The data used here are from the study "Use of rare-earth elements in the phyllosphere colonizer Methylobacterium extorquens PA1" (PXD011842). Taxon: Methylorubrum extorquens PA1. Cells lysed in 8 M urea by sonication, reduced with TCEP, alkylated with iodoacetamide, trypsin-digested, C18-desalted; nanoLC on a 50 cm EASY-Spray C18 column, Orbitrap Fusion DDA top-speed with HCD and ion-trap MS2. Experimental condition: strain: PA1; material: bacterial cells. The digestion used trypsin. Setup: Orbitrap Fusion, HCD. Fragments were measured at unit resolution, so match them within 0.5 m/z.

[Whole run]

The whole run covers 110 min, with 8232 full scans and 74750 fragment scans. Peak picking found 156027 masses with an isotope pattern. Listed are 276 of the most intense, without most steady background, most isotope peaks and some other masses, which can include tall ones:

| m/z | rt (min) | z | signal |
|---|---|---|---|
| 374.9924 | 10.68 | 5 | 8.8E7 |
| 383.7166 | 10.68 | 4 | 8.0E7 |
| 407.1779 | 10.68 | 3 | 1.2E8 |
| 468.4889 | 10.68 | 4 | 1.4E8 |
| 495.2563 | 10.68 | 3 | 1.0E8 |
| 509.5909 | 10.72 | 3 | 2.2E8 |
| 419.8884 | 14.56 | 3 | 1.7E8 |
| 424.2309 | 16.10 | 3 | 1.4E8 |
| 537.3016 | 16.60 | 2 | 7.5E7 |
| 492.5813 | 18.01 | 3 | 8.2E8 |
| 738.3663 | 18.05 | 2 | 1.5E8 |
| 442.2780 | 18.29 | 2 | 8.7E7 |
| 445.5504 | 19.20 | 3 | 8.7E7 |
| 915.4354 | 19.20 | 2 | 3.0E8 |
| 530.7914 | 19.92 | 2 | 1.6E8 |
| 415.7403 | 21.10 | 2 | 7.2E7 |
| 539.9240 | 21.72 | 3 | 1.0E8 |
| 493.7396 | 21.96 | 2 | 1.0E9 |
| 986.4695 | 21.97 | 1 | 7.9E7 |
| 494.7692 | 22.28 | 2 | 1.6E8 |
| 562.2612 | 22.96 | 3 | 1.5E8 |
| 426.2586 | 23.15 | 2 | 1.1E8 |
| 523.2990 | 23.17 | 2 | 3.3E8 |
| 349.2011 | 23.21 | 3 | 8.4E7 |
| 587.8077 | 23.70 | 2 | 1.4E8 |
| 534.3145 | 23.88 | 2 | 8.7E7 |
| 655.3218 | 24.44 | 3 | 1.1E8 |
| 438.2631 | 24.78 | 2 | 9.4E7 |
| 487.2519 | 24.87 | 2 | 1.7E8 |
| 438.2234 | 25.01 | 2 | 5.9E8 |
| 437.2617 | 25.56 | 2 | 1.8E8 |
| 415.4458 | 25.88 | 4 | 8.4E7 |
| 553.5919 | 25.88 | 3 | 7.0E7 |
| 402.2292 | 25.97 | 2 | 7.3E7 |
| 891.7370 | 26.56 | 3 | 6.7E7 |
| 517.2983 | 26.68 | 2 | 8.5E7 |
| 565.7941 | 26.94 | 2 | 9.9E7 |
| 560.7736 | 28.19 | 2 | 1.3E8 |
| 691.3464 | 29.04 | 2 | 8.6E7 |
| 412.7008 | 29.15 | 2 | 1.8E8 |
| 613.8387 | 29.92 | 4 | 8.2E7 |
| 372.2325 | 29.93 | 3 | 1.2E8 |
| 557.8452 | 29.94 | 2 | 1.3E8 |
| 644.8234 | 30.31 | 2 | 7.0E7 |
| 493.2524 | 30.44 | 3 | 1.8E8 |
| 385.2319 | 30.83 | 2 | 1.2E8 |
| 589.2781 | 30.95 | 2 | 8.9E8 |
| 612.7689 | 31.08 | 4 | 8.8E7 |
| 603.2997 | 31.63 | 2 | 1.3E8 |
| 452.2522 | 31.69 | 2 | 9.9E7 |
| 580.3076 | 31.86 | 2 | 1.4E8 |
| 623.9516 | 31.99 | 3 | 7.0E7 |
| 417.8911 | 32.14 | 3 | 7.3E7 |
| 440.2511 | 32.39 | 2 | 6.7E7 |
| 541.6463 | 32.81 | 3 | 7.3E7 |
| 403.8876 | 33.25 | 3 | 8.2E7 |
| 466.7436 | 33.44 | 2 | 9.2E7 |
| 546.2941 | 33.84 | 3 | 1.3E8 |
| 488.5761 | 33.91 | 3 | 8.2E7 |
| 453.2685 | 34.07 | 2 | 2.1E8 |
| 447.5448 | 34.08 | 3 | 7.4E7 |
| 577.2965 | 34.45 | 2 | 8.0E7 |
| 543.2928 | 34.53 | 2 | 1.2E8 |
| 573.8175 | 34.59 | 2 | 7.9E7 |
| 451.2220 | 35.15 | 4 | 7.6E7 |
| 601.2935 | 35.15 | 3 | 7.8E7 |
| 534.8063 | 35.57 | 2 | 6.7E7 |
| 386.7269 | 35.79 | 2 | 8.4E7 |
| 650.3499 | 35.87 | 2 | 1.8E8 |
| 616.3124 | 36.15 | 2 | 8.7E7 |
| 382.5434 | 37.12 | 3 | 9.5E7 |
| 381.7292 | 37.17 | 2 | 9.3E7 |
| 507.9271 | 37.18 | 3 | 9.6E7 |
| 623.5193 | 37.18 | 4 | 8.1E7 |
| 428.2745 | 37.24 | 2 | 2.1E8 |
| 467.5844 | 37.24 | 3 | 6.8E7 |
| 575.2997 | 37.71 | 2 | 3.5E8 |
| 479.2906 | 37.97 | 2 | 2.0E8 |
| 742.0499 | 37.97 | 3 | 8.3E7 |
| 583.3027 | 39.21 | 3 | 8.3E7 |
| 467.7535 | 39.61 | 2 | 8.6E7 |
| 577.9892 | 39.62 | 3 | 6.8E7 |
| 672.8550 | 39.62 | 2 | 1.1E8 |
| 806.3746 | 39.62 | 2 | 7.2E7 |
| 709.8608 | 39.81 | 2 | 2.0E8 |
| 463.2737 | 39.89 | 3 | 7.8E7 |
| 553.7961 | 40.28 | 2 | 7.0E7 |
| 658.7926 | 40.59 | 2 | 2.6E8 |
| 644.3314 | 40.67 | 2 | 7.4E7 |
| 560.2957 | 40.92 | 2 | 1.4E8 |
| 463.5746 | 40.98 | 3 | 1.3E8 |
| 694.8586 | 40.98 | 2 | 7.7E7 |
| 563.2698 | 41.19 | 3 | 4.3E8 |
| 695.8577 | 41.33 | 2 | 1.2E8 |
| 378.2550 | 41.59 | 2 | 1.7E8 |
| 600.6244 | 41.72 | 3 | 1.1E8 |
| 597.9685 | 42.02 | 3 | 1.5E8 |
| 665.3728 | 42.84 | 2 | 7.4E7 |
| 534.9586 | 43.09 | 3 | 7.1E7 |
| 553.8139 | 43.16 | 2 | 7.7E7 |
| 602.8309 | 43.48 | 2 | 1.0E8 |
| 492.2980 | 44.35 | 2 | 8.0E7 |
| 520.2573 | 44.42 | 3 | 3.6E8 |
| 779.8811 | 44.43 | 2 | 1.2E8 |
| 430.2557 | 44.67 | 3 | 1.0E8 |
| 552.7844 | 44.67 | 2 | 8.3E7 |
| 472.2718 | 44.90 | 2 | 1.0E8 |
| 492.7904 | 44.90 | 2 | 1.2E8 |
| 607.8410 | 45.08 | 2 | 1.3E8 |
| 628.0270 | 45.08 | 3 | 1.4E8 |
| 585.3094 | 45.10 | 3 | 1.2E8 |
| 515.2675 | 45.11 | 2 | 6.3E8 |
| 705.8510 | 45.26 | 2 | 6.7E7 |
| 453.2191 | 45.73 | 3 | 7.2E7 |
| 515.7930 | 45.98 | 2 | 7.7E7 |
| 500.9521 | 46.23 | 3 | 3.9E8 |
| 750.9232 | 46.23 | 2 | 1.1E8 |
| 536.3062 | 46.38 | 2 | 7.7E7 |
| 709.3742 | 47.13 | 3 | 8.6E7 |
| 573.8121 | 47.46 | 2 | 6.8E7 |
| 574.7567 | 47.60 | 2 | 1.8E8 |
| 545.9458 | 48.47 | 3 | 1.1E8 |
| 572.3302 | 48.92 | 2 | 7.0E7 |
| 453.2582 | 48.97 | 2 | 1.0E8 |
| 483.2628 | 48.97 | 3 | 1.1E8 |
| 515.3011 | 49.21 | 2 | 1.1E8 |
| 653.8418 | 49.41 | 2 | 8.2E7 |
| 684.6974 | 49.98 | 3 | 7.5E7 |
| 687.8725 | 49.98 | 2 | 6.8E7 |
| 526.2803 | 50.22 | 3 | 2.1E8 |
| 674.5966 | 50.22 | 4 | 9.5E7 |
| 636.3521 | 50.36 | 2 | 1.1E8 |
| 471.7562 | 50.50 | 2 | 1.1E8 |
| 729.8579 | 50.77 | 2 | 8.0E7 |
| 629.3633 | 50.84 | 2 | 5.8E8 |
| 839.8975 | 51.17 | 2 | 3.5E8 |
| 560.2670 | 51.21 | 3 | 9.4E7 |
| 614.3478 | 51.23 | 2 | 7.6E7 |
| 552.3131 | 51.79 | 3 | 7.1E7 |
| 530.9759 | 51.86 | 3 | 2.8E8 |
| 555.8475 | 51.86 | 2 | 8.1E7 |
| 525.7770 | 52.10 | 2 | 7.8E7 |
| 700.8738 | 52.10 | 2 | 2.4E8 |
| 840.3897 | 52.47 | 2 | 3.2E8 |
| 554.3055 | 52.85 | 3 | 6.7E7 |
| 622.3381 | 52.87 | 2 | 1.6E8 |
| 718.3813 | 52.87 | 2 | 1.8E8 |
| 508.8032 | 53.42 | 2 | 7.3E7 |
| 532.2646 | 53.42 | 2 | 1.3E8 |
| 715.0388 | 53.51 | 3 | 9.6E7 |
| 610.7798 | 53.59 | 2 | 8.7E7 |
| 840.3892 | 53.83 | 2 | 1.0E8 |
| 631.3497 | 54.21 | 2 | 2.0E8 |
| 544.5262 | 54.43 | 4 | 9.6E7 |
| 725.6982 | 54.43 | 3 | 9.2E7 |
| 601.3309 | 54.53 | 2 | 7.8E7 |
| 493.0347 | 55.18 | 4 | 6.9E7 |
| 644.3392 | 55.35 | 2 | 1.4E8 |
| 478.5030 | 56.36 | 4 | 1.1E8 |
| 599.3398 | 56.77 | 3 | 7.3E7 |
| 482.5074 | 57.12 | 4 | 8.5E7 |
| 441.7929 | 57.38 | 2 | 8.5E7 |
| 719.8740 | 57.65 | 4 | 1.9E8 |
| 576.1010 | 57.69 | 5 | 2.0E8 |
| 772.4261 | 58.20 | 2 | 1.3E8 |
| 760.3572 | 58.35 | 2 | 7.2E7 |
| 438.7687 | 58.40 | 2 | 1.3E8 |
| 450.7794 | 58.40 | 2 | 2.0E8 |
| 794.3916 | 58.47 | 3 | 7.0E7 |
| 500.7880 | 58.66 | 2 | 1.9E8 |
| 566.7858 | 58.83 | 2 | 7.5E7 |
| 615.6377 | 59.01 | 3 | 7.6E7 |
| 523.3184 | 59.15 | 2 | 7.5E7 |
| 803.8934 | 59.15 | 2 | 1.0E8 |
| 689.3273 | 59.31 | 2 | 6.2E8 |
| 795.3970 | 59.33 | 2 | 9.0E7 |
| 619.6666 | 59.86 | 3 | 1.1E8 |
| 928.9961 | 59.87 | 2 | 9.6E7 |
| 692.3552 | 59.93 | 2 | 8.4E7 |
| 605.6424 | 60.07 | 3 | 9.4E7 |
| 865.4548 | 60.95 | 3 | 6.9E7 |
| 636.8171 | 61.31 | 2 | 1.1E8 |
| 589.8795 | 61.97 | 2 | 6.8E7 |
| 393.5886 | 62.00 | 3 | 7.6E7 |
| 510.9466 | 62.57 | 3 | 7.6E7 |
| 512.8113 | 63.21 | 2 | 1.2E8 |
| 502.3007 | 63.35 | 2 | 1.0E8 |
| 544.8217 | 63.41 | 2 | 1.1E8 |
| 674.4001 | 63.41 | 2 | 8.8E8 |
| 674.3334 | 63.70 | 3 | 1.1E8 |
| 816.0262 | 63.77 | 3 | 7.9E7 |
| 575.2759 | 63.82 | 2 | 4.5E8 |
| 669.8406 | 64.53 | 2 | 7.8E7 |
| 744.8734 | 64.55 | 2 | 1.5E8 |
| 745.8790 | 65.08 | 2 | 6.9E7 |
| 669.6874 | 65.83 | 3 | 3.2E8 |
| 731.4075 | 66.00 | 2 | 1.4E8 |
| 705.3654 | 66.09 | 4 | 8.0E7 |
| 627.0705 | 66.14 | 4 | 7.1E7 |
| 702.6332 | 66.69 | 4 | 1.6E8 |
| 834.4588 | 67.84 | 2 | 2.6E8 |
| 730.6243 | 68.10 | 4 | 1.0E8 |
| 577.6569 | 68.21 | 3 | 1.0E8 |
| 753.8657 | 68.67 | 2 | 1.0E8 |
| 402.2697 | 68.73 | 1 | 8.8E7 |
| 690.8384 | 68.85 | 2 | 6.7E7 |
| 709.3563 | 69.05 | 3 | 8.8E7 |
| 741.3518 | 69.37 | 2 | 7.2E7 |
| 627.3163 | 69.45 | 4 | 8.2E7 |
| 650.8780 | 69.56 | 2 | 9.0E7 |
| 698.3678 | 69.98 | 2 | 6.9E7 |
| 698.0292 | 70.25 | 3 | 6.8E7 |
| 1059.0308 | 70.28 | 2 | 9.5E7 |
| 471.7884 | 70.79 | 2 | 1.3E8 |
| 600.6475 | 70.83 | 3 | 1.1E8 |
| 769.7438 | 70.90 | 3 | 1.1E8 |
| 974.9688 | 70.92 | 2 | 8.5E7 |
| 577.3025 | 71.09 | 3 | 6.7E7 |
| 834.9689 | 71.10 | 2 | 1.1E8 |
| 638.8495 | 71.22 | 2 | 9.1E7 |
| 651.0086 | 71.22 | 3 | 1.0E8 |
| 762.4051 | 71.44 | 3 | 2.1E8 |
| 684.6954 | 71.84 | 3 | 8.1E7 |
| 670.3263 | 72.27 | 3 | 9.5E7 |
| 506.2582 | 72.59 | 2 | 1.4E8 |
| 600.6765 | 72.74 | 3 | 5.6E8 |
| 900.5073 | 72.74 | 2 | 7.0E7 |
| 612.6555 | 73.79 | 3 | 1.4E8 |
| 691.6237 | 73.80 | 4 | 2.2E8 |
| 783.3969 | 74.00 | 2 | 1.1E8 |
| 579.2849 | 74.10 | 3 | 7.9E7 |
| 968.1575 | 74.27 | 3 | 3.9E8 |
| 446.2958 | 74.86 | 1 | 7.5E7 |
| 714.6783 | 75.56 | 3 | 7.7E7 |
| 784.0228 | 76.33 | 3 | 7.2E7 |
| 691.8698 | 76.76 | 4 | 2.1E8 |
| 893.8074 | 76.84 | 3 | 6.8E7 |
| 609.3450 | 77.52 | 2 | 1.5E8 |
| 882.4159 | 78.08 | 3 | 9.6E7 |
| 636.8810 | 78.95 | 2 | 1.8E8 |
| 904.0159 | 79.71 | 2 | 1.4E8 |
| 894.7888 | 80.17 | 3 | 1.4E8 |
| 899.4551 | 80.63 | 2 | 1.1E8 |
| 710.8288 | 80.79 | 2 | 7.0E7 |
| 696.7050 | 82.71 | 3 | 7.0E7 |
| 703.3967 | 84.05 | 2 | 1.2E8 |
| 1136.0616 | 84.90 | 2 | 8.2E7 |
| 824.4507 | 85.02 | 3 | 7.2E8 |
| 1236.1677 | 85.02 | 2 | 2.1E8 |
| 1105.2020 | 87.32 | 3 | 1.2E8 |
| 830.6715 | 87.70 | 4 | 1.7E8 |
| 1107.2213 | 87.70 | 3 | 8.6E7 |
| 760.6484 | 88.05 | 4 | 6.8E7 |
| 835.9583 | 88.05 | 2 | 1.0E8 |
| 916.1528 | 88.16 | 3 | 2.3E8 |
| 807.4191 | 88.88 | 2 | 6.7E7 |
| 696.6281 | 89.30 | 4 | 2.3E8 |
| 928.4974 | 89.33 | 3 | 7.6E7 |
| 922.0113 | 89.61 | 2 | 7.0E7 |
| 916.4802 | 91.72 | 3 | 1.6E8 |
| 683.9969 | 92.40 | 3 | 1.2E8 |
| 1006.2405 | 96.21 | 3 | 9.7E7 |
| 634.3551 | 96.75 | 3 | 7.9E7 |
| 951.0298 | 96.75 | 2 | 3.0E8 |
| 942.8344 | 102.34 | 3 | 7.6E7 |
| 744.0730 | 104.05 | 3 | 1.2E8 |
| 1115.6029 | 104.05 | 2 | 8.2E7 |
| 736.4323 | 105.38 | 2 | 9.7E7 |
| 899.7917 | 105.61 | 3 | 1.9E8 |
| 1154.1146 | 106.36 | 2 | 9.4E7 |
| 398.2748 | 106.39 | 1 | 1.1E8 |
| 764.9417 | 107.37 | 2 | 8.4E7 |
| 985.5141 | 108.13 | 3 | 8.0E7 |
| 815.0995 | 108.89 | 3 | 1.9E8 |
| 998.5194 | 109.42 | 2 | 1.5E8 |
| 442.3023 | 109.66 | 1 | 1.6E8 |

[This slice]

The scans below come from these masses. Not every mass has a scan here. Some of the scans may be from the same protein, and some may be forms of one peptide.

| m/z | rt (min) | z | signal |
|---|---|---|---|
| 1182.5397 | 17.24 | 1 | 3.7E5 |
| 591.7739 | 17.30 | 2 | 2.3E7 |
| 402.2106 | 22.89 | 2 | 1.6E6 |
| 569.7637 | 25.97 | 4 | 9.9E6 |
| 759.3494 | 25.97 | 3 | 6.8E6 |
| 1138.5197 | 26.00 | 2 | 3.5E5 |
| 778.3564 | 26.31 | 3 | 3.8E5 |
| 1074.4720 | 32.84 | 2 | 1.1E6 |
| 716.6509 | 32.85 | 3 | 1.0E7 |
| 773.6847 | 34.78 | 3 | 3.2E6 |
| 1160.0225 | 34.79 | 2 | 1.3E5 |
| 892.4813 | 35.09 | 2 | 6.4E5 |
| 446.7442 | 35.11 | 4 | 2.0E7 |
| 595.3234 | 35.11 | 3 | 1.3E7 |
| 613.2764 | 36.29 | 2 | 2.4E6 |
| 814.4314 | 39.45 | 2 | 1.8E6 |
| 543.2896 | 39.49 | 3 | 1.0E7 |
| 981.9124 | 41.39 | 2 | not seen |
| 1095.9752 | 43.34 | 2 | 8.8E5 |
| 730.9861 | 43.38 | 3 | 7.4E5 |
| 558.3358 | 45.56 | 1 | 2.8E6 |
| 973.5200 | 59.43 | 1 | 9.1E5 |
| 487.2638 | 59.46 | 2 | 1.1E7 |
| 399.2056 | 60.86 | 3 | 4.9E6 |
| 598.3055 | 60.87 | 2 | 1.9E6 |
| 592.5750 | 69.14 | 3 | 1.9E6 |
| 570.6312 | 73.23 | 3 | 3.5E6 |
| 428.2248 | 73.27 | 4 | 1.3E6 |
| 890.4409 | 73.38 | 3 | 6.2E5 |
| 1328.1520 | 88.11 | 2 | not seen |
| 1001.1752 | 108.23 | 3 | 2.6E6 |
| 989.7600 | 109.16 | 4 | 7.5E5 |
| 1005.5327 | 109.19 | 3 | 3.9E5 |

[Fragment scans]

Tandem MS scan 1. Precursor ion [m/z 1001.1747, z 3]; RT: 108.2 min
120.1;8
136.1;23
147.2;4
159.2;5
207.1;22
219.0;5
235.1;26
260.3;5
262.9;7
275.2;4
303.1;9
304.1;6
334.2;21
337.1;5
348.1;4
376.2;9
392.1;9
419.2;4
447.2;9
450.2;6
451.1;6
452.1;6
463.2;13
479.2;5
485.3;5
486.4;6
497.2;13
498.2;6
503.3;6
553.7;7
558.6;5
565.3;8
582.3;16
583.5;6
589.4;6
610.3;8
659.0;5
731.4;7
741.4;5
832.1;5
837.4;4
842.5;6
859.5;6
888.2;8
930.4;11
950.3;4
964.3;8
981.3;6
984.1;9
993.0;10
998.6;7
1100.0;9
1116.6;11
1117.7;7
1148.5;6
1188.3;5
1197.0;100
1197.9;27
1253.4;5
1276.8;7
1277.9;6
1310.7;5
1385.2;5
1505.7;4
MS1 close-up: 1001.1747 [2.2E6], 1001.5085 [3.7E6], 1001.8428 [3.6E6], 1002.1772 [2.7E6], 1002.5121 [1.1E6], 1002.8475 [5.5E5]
Match: YAFDLPPSLVHQEFAAVWAQVEQDLK 99%
Assigned peaks:
- y1+, 147.2
- y2+, 260.3
- y4+, 503.3
- y6+, 731.4
- y7+, 859.5
- y8+, 930.4
- y9+, 1116.6
- y16++, 950.3
- y19++, 1100.0
- y21++, 1197.0
- y22++, 1253.4
- y23++, 1310.7
- b2+, 235.1
- b4+, 497.2
- b5+, 610.3
- y4-H2O+, 485.3
- y7-NH3+, 842.5
- b4-H2O+, 479.2
- a2+, 207.1
- a5+, 582.3
- imm F, 120.1
- imm Y, 136.1
- imm W, 159.2
- b4+ 13C, 498.2
- y9+ 13C, 1117.7

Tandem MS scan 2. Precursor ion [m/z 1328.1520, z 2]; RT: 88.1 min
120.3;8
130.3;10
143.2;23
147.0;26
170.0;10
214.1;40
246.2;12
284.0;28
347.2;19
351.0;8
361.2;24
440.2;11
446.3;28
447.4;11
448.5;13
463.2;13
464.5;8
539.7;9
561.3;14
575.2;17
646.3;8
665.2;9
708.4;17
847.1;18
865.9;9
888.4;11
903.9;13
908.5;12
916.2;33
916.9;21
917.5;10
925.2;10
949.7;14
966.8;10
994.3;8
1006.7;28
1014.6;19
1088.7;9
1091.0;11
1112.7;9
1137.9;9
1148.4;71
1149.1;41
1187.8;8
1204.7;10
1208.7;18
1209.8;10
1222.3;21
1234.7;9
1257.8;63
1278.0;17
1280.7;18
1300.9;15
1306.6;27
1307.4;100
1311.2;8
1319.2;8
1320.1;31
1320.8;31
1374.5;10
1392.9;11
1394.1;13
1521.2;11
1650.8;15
Match: (carb)-VAFPADYQAEQLAGKDAEFDVTVK 85%
Assigned peaks:
- y1+, 147.0
- y2+, 246.2
- y3+, 347.2
- y4+, 446.3
- y5+, 561.3
- y6+, 708.4
- y8+, 908.5
- y11+, 1208.7
- y13+, 1392.9
- y17++, 925.2
- y21++, 1148.4
- b1+, 143.2
- b2+, 214.1
- b3+, 361.2
- y17-H2O++, 916.2
- b4-H2O+, 440.2
- b8-H2O+, 917.5
- y18++ or b9+, 1006.7
- precursor-H2O++, 1319.2
- precursor-NH3++, 1320.1
- y4+ 13C, 447.4
- y11+ 13C, 1209.8

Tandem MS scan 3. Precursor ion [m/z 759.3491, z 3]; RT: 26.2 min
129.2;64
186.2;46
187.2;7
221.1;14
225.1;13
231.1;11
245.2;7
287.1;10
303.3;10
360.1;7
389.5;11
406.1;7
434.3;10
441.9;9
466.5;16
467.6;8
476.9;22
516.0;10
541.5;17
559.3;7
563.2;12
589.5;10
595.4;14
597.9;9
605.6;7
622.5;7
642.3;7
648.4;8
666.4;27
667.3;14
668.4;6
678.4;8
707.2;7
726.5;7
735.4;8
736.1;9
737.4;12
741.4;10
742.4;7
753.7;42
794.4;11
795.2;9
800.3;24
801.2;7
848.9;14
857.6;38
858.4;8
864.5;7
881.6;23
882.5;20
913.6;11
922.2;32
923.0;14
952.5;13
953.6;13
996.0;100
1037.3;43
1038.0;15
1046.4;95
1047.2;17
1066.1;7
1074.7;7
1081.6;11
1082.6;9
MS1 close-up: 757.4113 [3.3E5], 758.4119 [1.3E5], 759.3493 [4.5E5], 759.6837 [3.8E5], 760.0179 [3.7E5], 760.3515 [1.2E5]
Match: GKTFEDEGTTEEASQAEYRK 99%
Assigned peaks:
- y2+, 303.3
- y3+, 466.5
- y4+, 595.4
- y5+, 666.4
- y6+, 794.4
- y7+, 881.6
- y8+, 952.5
- y8++, 476.9
- y9+, 1081.6
- y9++, 541.5
- y12++, 707.2
- y13++, 735.4
- y14++, 800.3
- y15++, 857.6
- y16++, 922.2
- y18++, 1046.4
- b2+, 186.2
- b4+, 434.3
- b5+, 563.2
- b6+, 678.4
- b8+, 864.5
- y1-H2O+, 129.2
- y13-H2O++, 726.5
- b11-H2O++, 589.5
- precursor-H2O+++, 753.7
- y5+ 13C, 667.3

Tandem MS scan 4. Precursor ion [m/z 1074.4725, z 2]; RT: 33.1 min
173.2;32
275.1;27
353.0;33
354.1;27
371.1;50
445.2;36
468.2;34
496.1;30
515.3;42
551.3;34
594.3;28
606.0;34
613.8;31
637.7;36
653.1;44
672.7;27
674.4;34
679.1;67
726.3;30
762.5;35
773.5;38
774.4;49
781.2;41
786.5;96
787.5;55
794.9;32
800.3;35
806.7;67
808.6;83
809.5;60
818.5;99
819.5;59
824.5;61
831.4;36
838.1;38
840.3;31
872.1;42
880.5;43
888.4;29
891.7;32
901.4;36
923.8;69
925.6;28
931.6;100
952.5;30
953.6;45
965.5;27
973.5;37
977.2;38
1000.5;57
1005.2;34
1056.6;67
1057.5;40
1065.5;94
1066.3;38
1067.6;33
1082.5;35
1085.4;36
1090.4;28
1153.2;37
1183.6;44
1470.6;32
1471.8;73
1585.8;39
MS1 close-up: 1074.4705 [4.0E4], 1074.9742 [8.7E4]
Match: GKTFEDEGTTEEASQAEYR 90%
Assigned peaks:
- y7+, 824.5
- y8+, 953.6
- y9+, 1082.5
- y10+, 1183.6
- y13+, 1470.6
- y14+, 1585.8
- y16++, 931.6
- b9+, 965.5
- precursor-H2O++, 1065.5

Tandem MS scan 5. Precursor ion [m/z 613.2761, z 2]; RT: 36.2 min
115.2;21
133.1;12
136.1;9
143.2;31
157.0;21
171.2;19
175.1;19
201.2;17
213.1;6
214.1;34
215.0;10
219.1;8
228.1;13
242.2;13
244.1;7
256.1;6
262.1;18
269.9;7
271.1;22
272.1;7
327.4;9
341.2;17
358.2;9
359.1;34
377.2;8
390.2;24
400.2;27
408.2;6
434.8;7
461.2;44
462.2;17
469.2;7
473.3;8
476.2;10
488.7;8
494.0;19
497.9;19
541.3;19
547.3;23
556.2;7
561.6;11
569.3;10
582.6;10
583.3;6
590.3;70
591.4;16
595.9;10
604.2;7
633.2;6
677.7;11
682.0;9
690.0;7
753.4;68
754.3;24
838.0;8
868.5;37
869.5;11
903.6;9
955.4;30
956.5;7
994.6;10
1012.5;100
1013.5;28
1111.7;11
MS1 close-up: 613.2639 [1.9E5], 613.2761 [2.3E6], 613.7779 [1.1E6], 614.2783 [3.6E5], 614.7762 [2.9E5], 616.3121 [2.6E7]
Match: (carb)-AVGSDYEAQSR 90%
Assigned peaks:
- y1+, 175.1
- y2+, 262.1
- y3+, 390.2
- y4+, 461.2
- y5+, 590.3
- y6+, 753.4
- y6++, 377.2
- y7+, 868.5
- y7++, 434.8
- y8+, 955.4
- y9+, 1012.5
- y10++, 556.2
- b1+, 115.2
- b2+, 214.1
- b3+, 271.1
- b4+, 358.2
- b5+, 473.3
- y2-H2O+, 244.1
- y8-H2O++, 469.2
- precursor-H2O++, 604.2
- imm Y, 136.1
- y4+ 13C, 462.2
- y5+ 13C, 591.4
- y6+ 13C, 754.3
- y7+ 13C, 869.5
- y8+ 13C, 956.5
- y9+ 13C, 1013.5

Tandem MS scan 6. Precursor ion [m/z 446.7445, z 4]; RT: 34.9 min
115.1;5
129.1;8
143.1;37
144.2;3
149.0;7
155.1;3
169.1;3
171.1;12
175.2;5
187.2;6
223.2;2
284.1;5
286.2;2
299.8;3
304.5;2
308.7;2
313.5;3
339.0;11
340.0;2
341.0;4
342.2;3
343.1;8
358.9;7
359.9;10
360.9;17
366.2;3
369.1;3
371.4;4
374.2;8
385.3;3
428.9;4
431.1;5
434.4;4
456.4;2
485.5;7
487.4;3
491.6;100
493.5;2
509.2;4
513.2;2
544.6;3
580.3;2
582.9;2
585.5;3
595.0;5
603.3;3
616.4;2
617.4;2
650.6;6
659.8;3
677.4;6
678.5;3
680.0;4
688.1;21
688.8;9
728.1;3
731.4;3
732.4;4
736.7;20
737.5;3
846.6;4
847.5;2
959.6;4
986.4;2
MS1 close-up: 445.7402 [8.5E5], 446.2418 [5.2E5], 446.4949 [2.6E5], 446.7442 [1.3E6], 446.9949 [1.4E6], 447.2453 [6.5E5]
Match: AVAAPGETKIDDELAKR 99%
Assigned peaks:
- y1+, 175.2
- y3+, 374.2
- y4+, 487.4
- y5+, 616.4
- y6+, 731.4
- y7+, 846.6
- y8+, 959.6
- y10++, 595.0
- y12++, 688.1
- y13++, 736.7
- y13+++, 491.6
- b2+, 171.1
- a2+, 143.1
- y7+ 13C, 847.5

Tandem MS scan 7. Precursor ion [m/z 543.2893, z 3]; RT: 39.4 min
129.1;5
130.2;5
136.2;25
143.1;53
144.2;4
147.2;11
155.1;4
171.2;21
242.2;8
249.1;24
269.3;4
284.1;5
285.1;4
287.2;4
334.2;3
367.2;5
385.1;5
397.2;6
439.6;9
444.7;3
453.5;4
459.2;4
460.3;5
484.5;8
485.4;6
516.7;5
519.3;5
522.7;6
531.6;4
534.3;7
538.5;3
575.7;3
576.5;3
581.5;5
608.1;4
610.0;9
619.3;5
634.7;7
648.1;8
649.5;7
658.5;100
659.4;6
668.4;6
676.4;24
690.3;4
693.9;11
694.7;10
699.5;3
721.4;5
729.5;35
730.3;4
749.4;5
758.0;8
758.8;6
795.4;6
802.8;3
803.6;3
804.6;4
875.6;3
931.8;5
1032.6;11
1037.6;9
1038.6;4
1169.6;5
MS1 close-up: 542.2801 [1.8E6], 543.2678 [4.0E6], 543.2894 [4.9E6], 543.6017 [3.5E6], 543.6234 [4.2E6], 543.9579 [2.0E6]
Relative to scan 6, this peptide measures about 156.10 Da lighter. Recurring here: that scan's b2+. Moved by the same mass, divided by the ion's charge: scan 6's y5+ to 460.3 (y4+ here), y7+ to 690.3 (y6+ here), y12++ to 610.0 (y11++ here), y13++ to 658.5 (y12++ here), y13+++ to 439.6 (y12+++ here).
Match: AVAAPGETKIDDELAK 99%
Assigned peaks:
- y1+, 147.2
- y4+, 460.3
- y6+, 690.3
- y9+, 1032.6
- y10++, 581.5
- y11++, 610.0
- y12++, 658.5
- y12+++, 439.6
- y13++, 693.9
- y14++, 729.5
- b2+, 171.2
- b3+, 242.2
- y1-H2O+, 129.1
- a2+, 143.1

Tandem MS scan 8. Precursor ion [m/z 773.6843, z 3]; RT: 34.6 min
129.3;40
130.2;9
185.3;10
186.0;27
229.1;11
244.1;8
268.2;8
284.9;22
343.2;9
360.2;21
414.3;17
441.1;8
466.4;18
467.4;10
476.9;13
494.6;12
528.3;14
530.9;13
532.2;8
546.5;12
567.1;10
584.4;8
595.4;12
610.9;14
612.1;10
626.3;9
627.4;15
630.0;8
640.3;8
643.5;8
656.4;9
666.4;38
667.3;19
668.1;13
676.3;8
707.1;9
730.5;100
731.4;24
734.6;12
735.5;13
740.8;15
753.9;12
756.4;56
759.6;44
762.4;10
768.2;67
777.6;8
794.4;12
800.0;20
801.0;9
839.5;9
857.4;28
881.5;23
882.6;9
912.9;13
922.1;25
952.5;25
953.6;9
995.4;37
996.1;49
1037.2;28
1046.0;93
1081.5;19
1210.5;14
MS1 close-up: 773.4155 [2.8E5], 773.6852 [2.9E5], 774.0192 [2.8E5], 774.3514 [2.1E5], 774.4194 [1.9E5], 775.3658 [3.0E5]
Against scan 3, the neutral mass is about 43.01 Da heavier. Recurring here: scan 3's y8++, y9+, y12++, y13++, y14++, y15++, y16++ and y18++. Shifted by that mass: scan 3's b2+ to 229.1.
Match: GK(carb)TFEDEGTTEEASQAEYRK 65% or (carb)-GKTFEDEGTTEEASQAEYRK 15%
Too few site-determining ions to place the modification firmly.
Assigned peaks (top candidate):
- y3+, 466.4
- y4+, 595.4
- y5+, 666.4
- y6+, 794.4
- y7+, 881.5
- y8+, 952.5
- y8++, 476.9
- y9+, 1081.5
- y10+, 1210.5
- y11++, 656.4
- y12++, 707.1
- y13++, 735.5
- y14++, 800.0
- y15++, 857.4
- y16++, 922.1
- y17++, 995.4
- y18++, 1046.0
- b2+, 229.1
- y9-H2O++, 532.2
- y16-H2O++, 912.9
- b11-H2O++, 610.9
- y5+ 13C, 667.3
- y7+ 13C, 882.6
- y8+ 13C, 953.6

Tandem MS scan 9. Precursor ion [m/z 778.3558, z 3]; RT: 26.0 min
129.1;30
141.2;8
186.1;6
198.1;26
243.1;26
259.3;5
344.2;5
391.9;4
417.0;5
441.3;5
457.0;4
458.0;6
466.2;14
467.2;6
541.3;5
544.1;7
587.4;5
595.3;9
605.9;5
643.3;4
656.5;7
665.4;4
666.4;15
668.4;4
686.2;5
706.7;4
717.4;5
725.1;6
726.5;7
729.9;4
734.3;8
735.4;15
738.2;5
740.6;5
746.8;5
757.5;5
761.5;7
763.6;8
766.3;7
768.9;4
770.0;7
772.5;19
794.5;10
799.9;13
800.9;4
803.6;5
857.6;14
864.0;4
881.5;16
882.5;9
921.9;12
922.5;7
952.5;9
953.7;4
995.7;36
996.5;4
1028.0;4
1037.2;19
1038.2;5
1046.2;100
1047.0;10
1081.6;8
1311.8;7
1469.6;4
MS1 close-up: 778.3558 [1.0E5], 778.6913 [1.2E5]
Compared with scan 3, the neutral mass is about 57.02 Da heavier. Shared peaks include that scan's y7+, y8+, y9+, y9++, y14++, y15++, y16++ and y18++. Shifted by that mass: that scan's b2+ to 243.1.
Match: (cam)-GKTFEDEGTTEEASQAEYRK 70%
Assigned peaks:
- y3+, 466.2
- y4+, 595.3
- y5+, 666.4
- y6+, 794.5
- y7+, 881.5
- y7++, 441.3
- y8+, 952.5
- y9+, 1081.6
- y9++, 541.3
- y10++, 605.9
- y11+, 1311.8
- y11++, 656.5
- y13+, 1469.6
- y14++, 799.9
- y15++, 857.6
- y16++, 921.9
- y17++, 995.7
- y18++, 1046.2
- b2+, 243.1
- b3+, 344.2
- y1-H2O+, 129.1
- y18-H2O++, 1037.2
- b6-H2O+, 717.4
- b14-H2O++, 761.5
- b6+ or y13++, 735.4
- precursor-H2O+++, 772.5
- y7+ 13C, 882.5
- y8+ 13C, 953.7

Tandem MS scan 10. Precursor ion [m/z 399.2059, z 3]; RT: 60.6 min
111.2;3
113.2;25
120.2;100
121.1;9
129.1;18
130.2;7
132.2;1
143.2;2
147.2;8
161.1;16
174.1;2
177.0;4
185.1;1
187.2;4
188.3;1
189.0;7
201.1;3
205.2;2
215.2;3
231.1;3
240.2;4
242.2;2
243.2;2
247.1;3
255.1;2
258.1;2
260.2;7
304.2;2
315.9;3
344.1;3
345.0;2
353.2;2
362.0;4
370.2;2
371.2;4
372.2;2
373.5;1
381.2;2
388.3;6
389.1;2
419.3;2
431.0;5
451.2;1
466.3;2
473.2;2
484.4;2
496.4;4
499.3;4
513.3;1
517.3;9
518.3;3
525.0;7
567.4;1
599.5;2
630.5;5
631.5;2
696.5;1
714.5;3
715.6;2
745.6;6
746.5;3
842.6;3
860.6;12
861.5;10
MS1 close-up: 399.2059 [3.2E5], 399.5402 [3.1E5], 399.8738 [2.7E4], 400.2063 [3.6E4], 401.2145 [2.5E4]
Match: FGMDDLEKLK 99%
Assigned peaks:
- y1+, 147.2
- y2+, 260.2
- y3+, 388.3
- y4+, 517.3
- y5+, 630.5
- y5++, 315.9
- y6+, 745.6
- y7+, 860.6
- y7++, 431.0
- y8++, 496.4
- y9++, 525.0
- b2+, 205.2
- y1-H2O+, 129.1
- b2-H2O+, 187.2
- a2+, 177.0
- imm F, 120.2
- y3+ 13C, 389.1
- y4+ 13C, 518.3
- y5+ 13C, 631.5
- y6+ 13C, 746.5

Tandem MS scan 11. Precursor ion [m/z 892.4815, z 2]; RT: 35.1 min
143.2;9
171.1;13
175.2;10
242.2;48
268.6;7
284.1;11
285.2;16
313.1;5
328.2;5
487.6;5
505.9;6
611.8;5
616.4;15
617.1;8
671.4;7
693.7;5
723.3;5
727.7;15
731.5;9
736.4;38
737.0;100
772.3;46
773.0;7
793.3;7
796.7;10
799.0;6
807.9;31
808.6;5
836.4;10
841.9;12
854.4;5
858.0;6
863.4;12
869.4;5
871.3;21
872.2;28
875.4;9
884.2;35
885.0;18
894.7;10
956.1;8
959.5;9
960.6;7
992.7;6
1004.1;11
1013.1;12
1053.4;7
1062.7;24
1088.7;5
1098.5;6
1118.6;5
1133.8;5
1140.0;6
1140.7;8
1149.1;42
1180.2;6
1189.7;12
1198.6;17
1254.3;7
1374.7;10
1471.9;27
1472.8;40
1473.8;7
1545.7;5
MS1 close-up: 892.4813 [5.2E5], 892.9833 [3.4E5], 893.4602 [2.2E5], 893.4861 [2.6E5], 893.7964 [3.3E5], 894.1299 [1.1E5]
Same neutral mass as scan 6, in a different charge state and at about the same time. The peaks in common include scan 6's b2+, y1+, y5+, y6+, y8+ and y13++.
Match: AVAAPGETKIDDELAKR 99%
Assigned peaks:
- y1+, 175.2
- y5+, 616.4
- y6+, 731.5
- y8+, 959.5
- y12+, 1374.7
- y13+, 1471.9
- y13++, 736.4
- y14++, 772.3
- y15++, 807.9
- b2+, 171.1
- b3+, 242.2
- b4+, 313.1
- b11+, 1053.4
- y13-H2O++, 727.7
- b9-NH3+, 808.6
- a2+, 143.2
- a12+, 1140.7
- a4+ or y2-H2O+, 285.2
- y8+ 13C, 960.6

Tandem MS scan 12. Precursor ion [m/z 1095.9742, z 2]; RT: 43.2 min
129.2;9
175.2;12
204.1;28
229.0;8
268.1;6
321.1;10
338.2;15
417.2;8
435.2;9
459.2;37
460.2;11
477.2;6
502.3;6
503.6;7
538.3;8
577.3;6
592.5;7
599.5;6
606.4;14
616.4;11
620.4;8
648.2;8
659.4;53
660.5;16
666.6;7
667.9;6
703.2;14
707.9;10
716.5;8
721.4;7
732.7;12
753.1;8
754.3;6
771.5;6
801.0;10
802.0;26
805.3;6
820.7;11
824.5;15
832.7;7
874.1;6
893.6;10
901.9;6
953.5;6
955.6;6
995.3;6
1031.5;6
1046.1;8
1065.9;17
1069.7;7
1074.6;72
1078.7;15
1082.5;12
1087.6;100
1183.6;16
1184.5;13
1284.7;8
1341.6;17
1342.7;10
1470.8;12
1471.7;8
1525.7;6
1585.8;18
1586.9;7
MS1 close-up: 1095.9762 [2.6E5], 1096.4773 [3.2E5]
Compared with scan 4, the neutral mass is about 43.00 Da heavier. The peaks in common include that scan's y7+, y8+, y9+, y10+, y13+ and y14+.
Match: (carb)-GKTFEDEGTTEEASQAEYR 70% or GK(carb)TFEDEGTTEEASQAEYR 15%
Too few site-determining ions to place the modification firmly.
Assigned peaks (top candidate):
- y1+, 175.2
- y2+, 338.2
- y4+, 538.3
- y5+, 666.6
- y7+, 824.5
- y8+, 953.5
- y9+, 1082.5
- y10+, 1183.6
- y10++, 592.5
- y11+, 1284.7
- y12+, 1341.6
- y13+, 1470.8
- y14+, 1585.8
- y18++, 1046.1
- b4+, 477.2
- b5+, 606.4
- b6+, 721.4
- b14+, 1525.7
- b4-H2O+, 459.2
- y10+ 13C, 1184.5
- y12+ 13C, 1342.7
- y13+ 13C, 1471.7
- y14+ 13C, 1586.9

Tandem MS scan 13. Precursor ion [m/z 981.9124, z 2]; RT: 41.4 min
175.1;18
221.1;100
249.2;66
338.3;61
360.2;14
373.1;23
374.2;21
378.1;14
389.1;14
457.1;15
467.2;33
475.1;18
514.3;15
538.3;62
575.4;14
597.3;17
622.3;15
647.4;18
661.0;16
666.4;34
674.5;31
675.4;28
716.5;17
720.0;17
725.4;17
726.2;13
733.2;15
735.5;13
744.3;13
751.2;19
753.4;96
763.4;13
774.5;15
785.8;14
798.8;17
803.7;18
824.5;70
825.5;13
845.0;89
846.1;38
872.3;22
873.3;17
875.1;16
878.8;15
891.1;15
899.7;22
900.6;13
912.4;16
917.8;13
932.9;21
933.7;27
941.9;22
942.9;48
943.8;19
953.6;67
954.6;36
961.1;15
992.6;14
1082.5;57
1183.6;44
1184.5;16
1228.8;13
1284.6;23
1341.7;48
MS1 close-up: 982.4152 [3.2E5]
Against scan 4, this peptide measures about 185.12 Da lighter. Recurring here: that scan's y7+, y8+, y9+ and y10+.
Match: TFEDEGTTEEASQAEYR 99%
Assigned peaks:
- y1+, 175.1
- y2+, 338.3
- y3+, 467.2
- y4+, 538.3
- y5+, 666.4
- y6+, 753.4
- y7+, 824.5
- y8+, 953.6
- y9+, 1082.5
- y10+, 1183.6
- y11+, 1284.6
- y12+, 1341.7
- b2+, 249.2
- b3+, 378.1
- b5+, 622.3
- b3-H2O+, 360.2
- a2+, 221.1
- y7+ 13C, 825.5
- y8+ 13C, 954.6
- y10+ 13C, 1184.5

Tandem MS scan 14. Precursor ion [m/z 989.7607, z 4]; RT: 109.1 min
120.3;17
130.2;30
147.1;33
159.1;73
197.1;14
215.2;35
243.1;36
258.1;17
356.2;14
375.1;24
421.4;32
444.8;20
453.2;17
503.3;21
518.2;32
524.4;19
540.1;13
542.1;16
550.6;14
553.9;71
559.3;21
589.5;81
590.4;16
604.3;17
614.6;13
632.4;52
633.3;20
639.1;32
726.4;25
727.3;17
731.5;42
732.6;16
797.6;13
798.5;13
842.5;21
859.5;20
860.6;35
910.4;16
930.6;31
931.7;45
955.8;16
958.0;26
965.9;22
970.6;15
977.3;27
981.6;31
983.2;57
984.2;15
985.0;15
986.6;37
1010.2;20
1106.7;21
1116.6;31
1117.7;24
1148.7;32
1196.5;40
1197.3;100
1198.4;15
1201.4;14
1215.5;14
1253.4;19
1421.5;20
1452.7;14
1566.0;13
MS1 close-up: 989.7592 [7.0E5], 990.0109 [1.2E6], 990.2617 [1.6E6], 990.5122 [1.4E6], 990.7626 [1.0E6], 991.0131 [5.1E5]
Relative to scan 1, this peptide measures about 954.51 Da heavier. The peaks in common include that scan's y1+, y4+, y6+, y7+, y8+, y9+, y21++ and y22++.
Match: ELLDALDGKYAFDLPPSLVHQEFAAVWAQVEQDLK 99%
Assigned peaks:
- y1+, 147.1
- y3+, 375.1
- y4+, 503.3
- y5+, 632.4
- y6+, 731.5
- y7+, 859.5
- y8+, 930.6
- y9+, 1116.6
- y21++, 1196.5
- y22++, 1253.4
- b2+, 243.1
- b3+, 356.2
- b13++, 726.4
- y1-NH3+, 130.2
- y7-NH3+, 842.5
- b5-H2O+, 524.4
- a2+, 215.2
- imm F, 120.3
- imm W, 159.1
- y5+ 13C, 633.3
- y6+ 13C, 732.6
- y9+ 13C, 1117.7

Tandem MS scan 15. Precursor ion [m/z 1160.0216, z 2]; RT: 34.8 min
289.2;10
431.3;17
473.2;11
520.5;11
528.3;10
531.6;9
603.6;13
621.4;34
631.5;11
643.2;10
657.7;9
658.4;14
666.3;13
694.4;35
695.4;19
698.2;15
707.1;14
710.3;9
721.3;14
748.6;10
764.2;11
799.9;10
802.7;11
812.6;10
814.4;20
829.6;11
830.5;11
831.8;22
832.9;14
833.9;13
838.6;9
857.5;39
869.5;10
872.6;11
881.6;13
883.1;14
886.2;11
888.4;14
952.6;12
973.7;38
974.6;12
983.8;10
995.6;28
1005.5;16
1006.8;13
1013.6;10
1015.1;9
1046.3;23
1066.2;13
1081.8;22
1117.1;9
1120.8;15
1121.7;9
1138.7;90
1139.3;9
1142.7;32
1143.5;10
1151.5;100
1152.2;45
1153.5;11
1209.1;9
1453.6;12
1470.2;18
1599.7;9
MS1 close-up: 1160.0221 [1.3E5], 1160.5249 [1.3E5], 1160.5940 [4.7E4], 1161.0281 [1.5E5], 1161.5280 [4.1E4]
Against scan 3, the neutral mass is about 43.00 Da heavier. Recurring here: that scan's y5+, y7+, y8+, y9+, y12++, y15++ and y18++. Shifted by that mass: that scan's b6+ to 721.3.
Match: GK(carb)TFEDEGTTEEASQAEYRK 55% or (carb)-GKTFEDEGTTEEASQAEYRK 25%
Too few site-determining ions to place the modification firmly.
Assigned peaks (top candidate):
- y5+, 666.3
- y7+, 881.6
- y8+, 952.6
- y9+, 1081.8
- y12++, 707.1
- y15++, 857.5
- y17++, 995.6
- y18++, 1046.3
- b6+, 721.3

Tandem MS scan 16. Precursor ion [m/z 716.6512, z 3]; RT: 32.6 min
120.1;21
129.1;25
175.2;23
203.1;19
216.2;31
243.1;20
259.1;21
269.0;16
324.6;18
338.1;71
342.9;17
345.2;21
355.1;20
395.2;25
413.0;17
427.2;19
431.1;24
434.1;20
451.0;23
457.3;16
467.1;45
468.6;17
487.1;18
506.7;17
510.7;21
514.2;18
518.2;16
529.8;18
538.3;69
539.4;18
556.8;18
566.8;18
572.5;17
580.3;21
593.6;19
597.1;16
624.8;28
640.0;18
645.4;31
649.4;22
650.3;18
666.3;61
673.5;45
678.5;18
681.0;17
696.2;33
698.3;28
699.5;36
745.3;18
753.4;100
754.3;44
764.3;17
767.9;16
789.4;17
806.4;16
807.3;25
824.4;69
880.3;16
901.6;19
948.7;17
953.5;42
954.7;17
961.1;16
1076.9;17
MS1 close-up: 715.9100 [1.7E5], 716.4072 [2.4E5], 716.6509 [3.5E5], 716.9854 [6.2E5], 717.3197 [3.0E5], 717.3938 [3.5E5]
Against scan 3, this peptide measures about 128.09 Da lighter. The peaks in common include that scan's b6+. Moved by the same mass: that scan's y2+ to 175.2 (y1+ here), y3+ to 338.1 (y2+ here), y4+ to 467.1 (y3+ here), y5+ to 538.3 (y4+ here), y6+ to 666.3 (y5+ here).
Match: GKTFEDEGTTEEASQAEYR 99%
Assigned peaks:
- y1+, 175.2
- y2+, 338.1
- y3+, 467.1
- y4+, 538.3
- y5+, 666.3
- y6+, 753.4
- y7+, 824.4
- y8+, 953.5
- b6+, 678.5
- b7+, 807.3
- b13++, 698.3
- y5-NH3+, 649.4
- b7-H2O+, 789.4
- a3+, 259.1
- imm F, 120.1
- y4+ 13C, 539.4
- y6+ 13C, 754.3
- y8+ 13C, 954.7

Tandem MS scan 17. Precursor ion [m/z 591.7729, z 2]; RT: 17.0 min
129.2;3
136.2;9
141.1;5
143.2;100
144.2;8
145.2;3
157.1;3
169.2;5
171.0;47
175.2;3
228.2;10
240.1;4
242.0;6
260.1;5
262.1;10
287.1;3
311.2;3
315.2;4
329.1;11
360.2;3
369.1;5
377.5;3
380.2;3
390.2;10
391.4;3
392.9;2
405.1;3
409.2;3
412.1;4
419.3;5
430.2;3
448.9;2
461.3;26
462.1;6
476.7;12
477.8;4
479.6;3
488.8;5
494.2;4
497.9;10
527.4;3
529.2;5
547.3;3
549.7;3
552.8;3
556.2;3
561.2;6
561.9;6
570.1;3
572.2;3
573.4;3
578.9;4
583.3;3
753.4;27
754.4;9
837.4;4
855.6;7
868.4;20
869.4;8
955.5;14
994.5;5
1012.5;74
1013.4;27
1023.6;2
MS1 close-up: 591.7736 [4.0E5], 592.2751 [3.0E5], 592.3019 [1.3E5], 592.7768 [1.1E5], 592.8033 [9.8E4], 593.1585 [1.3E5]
Compared with scan 5, this peptide measures about 43.01 Da lighter. Shared peaks include that scan's y1+, y2+, y3+, y4+, y6+, y7+, y8+ and y9+. Shifted by that mass: that scan's b2+ to 171.0, b3+ to 228.2, b4+ to 315.2, b5+ to 430.2.
Match: AVGSDYEAQSR 99%
Assigned peaks:
- y1+, 175.2
- y2+, 262.1
- y3+, 390.2
- y4+, 461.3
- y6+, 753.4
- y7+, 868.4
- y8+, 955.5
- y9+, 1012.5
- b2+, 171.0
- b3+, 228.2
- b4+, 315.2
- b5+, 430.2
- y1-H2O+, 157.1
- y5-H2O+, 572.2
- y9-H2O+, 994.5
- y9-H2O++, 497.9
- a2+, 143.2
- a4+, 287.1
- imm Y, 136.2
- y4+ 13C, 462.1
- y6+ 13C, 754.4
- y7+ 13C, 869.4
- y9+ 13C, 1013.4

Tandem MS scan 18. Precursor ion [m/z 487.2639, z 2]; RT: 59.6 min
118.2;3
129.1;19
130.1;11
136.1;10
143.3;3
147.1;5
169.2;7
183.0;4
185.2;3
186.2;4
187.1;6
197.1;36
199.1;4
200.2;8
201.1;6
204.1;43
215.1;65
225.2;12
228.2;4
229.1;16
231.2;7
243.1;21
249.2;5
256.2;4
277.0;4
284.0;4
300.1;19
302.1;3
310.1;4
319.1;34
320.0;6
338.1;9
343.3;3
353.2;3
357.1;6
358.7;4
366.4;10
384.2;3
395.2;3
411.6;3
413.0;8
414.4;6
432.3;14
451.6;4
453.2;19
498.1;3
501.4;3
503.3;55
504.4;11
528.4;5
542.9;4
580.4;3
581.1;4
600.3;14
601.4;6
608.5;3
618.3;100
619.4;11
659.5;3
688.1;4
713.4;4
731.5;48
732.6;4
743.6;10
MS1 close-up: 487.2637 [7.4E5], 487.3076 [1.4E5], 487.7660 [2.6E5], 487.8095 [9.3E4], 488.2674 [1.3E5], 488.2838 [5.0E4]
Match: ELLDALDGK 99%
Assigned peaks:
- y1+, 147.1
- y2+, 204.1
- y3+, 319.1
- y4+, 432.3
- y5+, 503.3
- y6+, 618.3
- y7+, 731.5
- y7++, 366.4
- b2+, 243.1
- y1-H2O+, 129.1
- y2-H2O+, 186.2
- y2-NH3+, 187.1
- y3-NH3+, 302.1
- y6-H2O+, 600.3
- y7-H2O+, 713.4
- b2-H2O+, 225.2
- b3-H2O+, 338.1
- b4-H2O+, 453.2
- a2+, 215.1
- y5+ 13C, 504.4
- y6-H2O+ 13C, 601.4
- y6+ 13C, 619.4
- y7+ 13C, 732.6

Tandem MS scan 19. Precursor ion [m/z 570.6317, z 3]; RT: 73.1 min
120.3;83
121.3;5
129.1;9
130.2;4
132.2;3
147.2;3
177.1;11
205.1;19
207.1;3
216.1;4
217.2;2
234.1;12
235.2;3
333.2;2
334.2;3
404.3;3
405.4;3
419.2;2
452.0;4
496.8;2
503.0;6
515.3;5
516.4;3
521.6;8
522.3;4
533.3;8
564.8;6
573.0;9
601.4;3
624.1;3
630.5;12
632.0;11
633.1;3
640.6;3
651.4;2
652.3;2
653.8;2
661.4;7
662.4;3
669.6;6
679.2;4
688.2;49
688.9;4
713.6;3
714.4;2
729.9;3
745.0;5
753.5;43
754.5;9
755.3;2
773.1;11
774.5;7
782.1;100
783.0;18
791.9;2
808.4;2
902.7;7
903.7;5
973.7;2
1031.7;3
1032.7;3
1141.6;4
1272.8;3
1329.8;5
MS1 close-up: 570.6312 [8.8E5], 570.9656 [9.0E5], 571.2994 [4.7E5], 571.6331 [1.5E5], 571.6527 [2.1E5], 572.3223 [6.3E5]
Against scan 10, this peptide measures about 514.28 Da heavier. Recurring here: that scan's b2+ and y1+. Moved by the same mass, divided by the ion's charge: that scan's y2+ to 774.5 (y7+ here), y3+ to 902.7 (y8+ here), y4+ to 1031.7 (y9+ here), y5++ to 573.0 (y10++ here), y7++ to 688.2 (y12++ here).
Match: FGMDDLEKLKEAVSK 99%
Assigned peaks:
- y1+, 147.2
- y2+, 234.1
- y3+, 333.2
- y4+, 404.3
- y5+, 533.3
- y6+, 661.4
- y7+, 774.5
- y8+, 902.7
- y8++, 452.0
- y9+, 1031.7
- y10++, 573.0
- y11++, 630.5
- y12++, 688.2
- y13++, 753.5
- y14++, 782.1
- b2+, 205.1
- b7+, 808.4
- b11++, 653.8
- y1-H2O+, 129.1
- y2-H2O+, 216.1
- y5-H2O+, 515.3
- y14-H2O++, 773.1
- a2+, 177.1
- imm F, 120.3
- y6+ 13C, 662.4
- y8+ 13C, 903.7

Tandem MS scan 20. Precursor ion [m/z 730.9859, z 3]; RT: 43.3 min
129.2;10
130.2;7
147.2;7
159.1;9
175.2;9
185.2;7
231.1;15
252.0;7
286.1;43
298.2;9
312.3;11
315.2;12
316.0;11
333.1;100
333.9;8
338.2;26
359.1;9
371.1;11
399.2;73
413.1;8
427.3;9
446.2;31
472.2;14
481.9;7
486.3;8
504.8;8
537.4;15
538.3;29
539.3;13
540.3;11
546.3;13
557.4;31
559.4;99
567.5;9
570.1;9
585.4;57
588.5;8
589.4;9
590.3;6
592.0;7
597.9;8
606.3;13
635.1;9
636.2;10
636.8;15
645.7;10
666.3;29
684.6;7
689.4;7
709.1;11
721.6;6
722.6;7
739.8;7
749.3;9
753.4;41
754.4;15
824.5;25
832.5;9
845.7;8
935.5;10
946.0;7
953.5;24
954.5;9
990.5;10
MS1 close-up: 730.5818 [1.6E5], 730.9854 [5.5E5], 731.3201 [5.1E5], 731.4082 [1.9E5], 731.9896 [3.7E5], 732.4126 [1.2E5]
Against scan 16, this peptide measures about 43.00 Da heavier. Shared peaks include scan 16's y1+, y2+, y4+, y5+, y6+, y7+ and y8+.
Match: (carb)-GKTFEDEGTTEEASQAEYR 55% or GK(carb)TFEDEGTTEEASQAEYR 30%
Too few site-determining ions to place the modification firmly.
Assigned peaks (top candidate):
- y1+, 175.2
- y2+, 338.2
- y4+, 538.3
- y5+, 666.3
- y5++, 333.9
- y6+, 753.4
- y7+, 824.5
- y8+, 953.5
- b5+, 606.3
- b9++, 504.8
- b12++, 684.6
- b9-H2O+, 990.5
- b10-H2O++, 546.3
- y4+ 13C, 539.3
- y6+ 13C, 754.4
- y8+ 13C, 954.5

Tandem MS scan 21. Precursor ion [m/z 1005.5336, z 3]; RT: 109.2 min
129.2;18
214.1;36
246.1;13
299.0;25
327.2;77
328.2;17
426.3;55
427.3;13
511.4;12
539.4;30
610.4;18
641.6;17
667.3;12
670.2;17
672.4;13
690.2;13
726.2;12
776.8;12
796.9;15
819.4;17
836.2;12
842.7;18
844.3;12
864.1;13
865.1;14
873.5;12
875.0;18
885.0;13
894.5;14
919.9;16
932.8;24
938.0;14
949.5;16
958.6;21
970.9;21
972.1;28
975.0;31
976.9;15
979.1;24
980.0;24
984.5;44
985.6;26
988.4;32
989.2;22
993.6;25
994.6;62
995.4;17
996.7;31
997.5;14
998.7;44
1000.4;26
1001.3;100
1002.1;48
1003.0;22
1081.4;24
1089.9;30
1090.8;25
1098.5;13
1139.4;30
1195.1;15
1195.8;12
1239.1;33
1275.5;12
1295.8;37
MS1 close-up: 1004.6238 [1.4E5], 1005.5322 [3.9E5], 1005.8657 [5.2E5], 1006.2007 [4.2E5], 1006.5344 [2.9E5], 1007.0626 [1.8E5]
Match: (carb)-LGLVLAQVGETADIKVSDDEVNQALFAR 90%
Assigned peaks:
- y2+, 246.1
- y7+, 819.4
- y18++, 996.7
- y20++, 1089.9
- y21++, 1139.4
- y23++, 1239.1
- y24+++, 864.1
- b2+, 214.1
- b3+, 327.2
- b4+, 426.3
- b5+, 539.4
- b6+, 610.4
- b9+, 894.5
- b12+, 1195.8
- b15++, 776.8
- b19++, 984.5
- b21++, 1098.5
- a1+, 129.2
- a5+, 511.4
- b4+ 13C, 427.3

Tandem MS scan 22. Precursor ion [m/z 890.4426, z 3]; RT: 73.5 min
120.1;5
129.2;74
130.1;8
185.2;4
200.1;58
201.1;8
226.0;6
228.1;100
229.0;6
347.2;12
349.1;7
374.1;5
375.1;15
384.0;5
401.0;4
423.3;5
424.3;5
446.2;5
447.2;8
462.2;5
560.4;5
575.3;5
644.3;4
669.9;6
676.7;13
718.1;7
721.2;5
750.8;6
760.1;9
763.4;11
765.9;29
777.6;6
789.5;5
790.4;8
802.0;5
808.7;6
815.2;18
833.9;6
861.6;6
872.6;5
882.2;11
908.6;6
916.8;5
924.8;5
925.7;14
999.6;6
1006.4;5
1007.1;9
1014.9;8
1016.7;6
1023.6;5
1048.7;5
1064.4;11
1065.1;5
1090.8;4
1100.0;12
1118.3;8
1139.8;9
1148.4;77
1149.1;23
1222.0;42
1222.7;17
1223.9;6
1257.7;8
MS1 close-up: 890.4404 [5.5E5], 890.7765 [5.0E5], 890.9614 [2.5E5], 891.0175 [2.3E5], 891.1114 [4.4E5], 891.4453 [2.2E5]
Compared with scan 2, the neutral mass is about 14.02 Da heavier. The peaks in common include scan 2's y3+, y4+, y17++ and y21++. Moved by the same mass: that scan's b2+ to 228.1, b3+ to 375.1.
Match: (cam)-VAFPADYQAEQLAGKDAEFDVTVK 70%
Assigned peaks:
- y3+, 347.2
- y4+, 446.2
- y9+, 1023.6
- y17++, 924.8
- y19++, 1064.4
- y20++, 1100.0
- y21++, 1148.4
- y21+++, 765.9
- y22++, 1222.0
- b2+, 228.1
- b3+, 375.1
- b14++, 760.1
- a2+, 200.1
- a1+ or y1-H2O+, 129.2
- imm F, 120.1

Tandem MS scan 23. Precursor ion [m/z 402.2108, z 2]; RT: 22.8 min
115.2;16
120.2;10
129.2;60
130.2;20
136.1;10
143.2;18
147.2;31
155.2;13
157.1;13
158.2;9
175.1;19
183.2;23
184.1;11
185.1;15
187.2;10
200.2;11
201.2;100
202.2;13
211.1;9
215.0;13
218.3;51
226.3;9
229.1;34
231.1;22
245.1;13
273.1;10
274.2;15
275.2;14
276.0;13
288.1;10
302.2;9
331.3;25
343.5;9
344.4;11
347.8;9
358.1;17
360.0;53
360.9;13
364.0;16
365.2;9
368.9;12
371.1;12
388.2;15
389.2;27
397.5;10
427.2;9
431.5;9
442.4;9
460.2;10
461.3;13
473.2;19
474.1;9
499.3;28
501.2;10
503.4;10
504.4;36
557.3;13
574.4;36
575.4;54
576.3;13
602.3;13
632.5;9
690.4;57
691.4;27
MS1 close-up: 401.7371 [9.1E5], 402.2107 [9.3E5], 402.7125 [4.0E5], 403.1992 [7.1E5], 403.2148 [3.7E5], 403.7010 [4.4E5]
Match: IDDELAK 99%
Assigned peaks:
- y1+, 147.2
- y2+, 218.3
- y3+, 331.3
- y5+, 575.4
- y6+, 690.4
- b2+, 229.1
- b4+, 473.2
- y1-H2O+, 129.2
- y5-H2O+, 557.3
- b2-H2O+, 211.1
- a2+, 201.2
- y5+ 13C, 576.3
- y6+ 13C, 691.4

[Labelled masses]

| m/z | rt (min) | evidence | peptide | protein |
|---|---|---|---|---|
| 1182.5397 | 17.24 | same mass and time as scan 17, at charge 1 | AVGSDYEAQSR | tig |
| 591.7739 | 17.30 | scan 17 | AVGSDYEAQSR | tig |
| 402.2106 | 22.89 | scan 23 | IDDELAK | tig |
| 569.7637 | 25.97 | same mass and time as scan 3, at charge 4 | GKTFEDEGTTEEASQAEYRK | tig |
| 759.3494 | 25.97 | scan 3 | GKTFEDEGTTEEASQAEYRK | tig |
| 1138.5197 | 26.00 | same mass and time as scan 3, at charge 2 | GKTFEDEGTTEEASQAEYRK | tig |
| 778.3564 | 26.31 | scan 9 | (cam)-GKTFEDEGTTEEASQAEYRK (uncertain) | tig, if the peptide is right |
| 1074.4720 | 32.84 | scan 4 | GKTFEDEGTTEEASQAEYR | tig |
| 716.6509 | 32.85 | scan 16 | GKTFEDEGTTEEASQAEYR | tig |
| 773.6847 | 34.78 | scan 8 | GK(carb)TFEDEGTTEEASQAEYRK (site uncertain) | tig |
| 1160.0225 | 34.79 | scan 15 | GK(carb)TFEDEGTTEEASQAEYRK (uncertain) | tig, if the peptide is right |
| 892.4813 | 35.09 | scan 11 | AVAAPGETKIDDELAKR | tig |
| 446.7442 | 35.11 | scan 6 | AVAAPGETKIDDELAKR | tig |
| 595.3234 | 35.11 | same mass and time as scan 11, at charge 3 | AVAAPGETKIDDELAKR | tig |
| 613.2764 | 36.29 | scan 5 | (carb)-AVGSDYEAQSR | tig |
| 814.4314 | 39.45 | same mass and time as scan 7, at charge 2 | AVAAPGETKIDDELAK | tig |
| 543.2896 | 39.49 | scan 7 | AVAAPGETKIDDELAK | tig |
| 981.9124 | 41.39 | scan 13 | TFEDEGTTEEASQAEYR | tig |
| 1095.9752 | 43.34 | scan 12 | (carb)-GKTFEDEGTTEEASQAEYR (site uncertain) | tig |
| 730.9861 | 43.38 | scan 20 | (carb)-GKTFEDEGTTEEASQAEYR (site uncertain) | tig |
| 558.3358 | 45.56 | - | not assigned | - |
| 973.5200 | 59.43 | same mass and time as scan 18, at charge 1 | ELLDALDGK | tig |
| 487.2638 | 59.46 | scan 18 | ELLDALDGK | tig |
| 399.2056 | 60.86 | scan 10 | FGMDDLEKLK | tig |
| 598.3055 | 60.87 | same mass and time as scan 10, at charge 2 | FGMDDLEKLK | tig |
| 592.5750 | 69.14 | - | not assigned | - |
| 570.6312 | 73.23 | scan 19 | FGMDDLEKLKEAVSK | tig |
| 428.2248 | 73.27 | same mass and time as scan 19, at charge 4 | FGMDDLEKLKEAVSK | tig |
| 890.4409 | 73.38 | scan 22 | (cam)-VAFPADYQAEQLAGKDAEFDVTVK (uncertain) | tig, if the peptide is right |
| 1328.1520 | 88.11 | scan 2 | (carb)-VAFPADYQAEQLAGKDAEFDVTVK | tig |
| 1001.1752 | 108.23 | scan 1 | YAFDLPPSLVHQEFAAVWAQVEQDLK | tig |
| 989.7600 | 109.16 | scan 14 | ELLDALDGKYAFDLPPSLVHQEFAAVWAQVEQDLK | tig |
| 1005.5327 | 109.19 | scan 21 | (carb)-LGLVLAQVGETADIKVSDDEVNQALFAR | tig |

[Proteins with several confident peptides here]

- Scans 1, 2, 3, 4, 5, 6, 7, 8, 10, 11, 12, 13, 14, 16, 17, 18, 19, 20, 21 and 23: 14 peptides of Trigger factor (tig, A9W5F4, Methylorubrum extorquens). These scans cover residues 227-293, 299-333, 336-355 and 363-390 of its 478 residues. Scans 9, 15 and 22 may belong here too.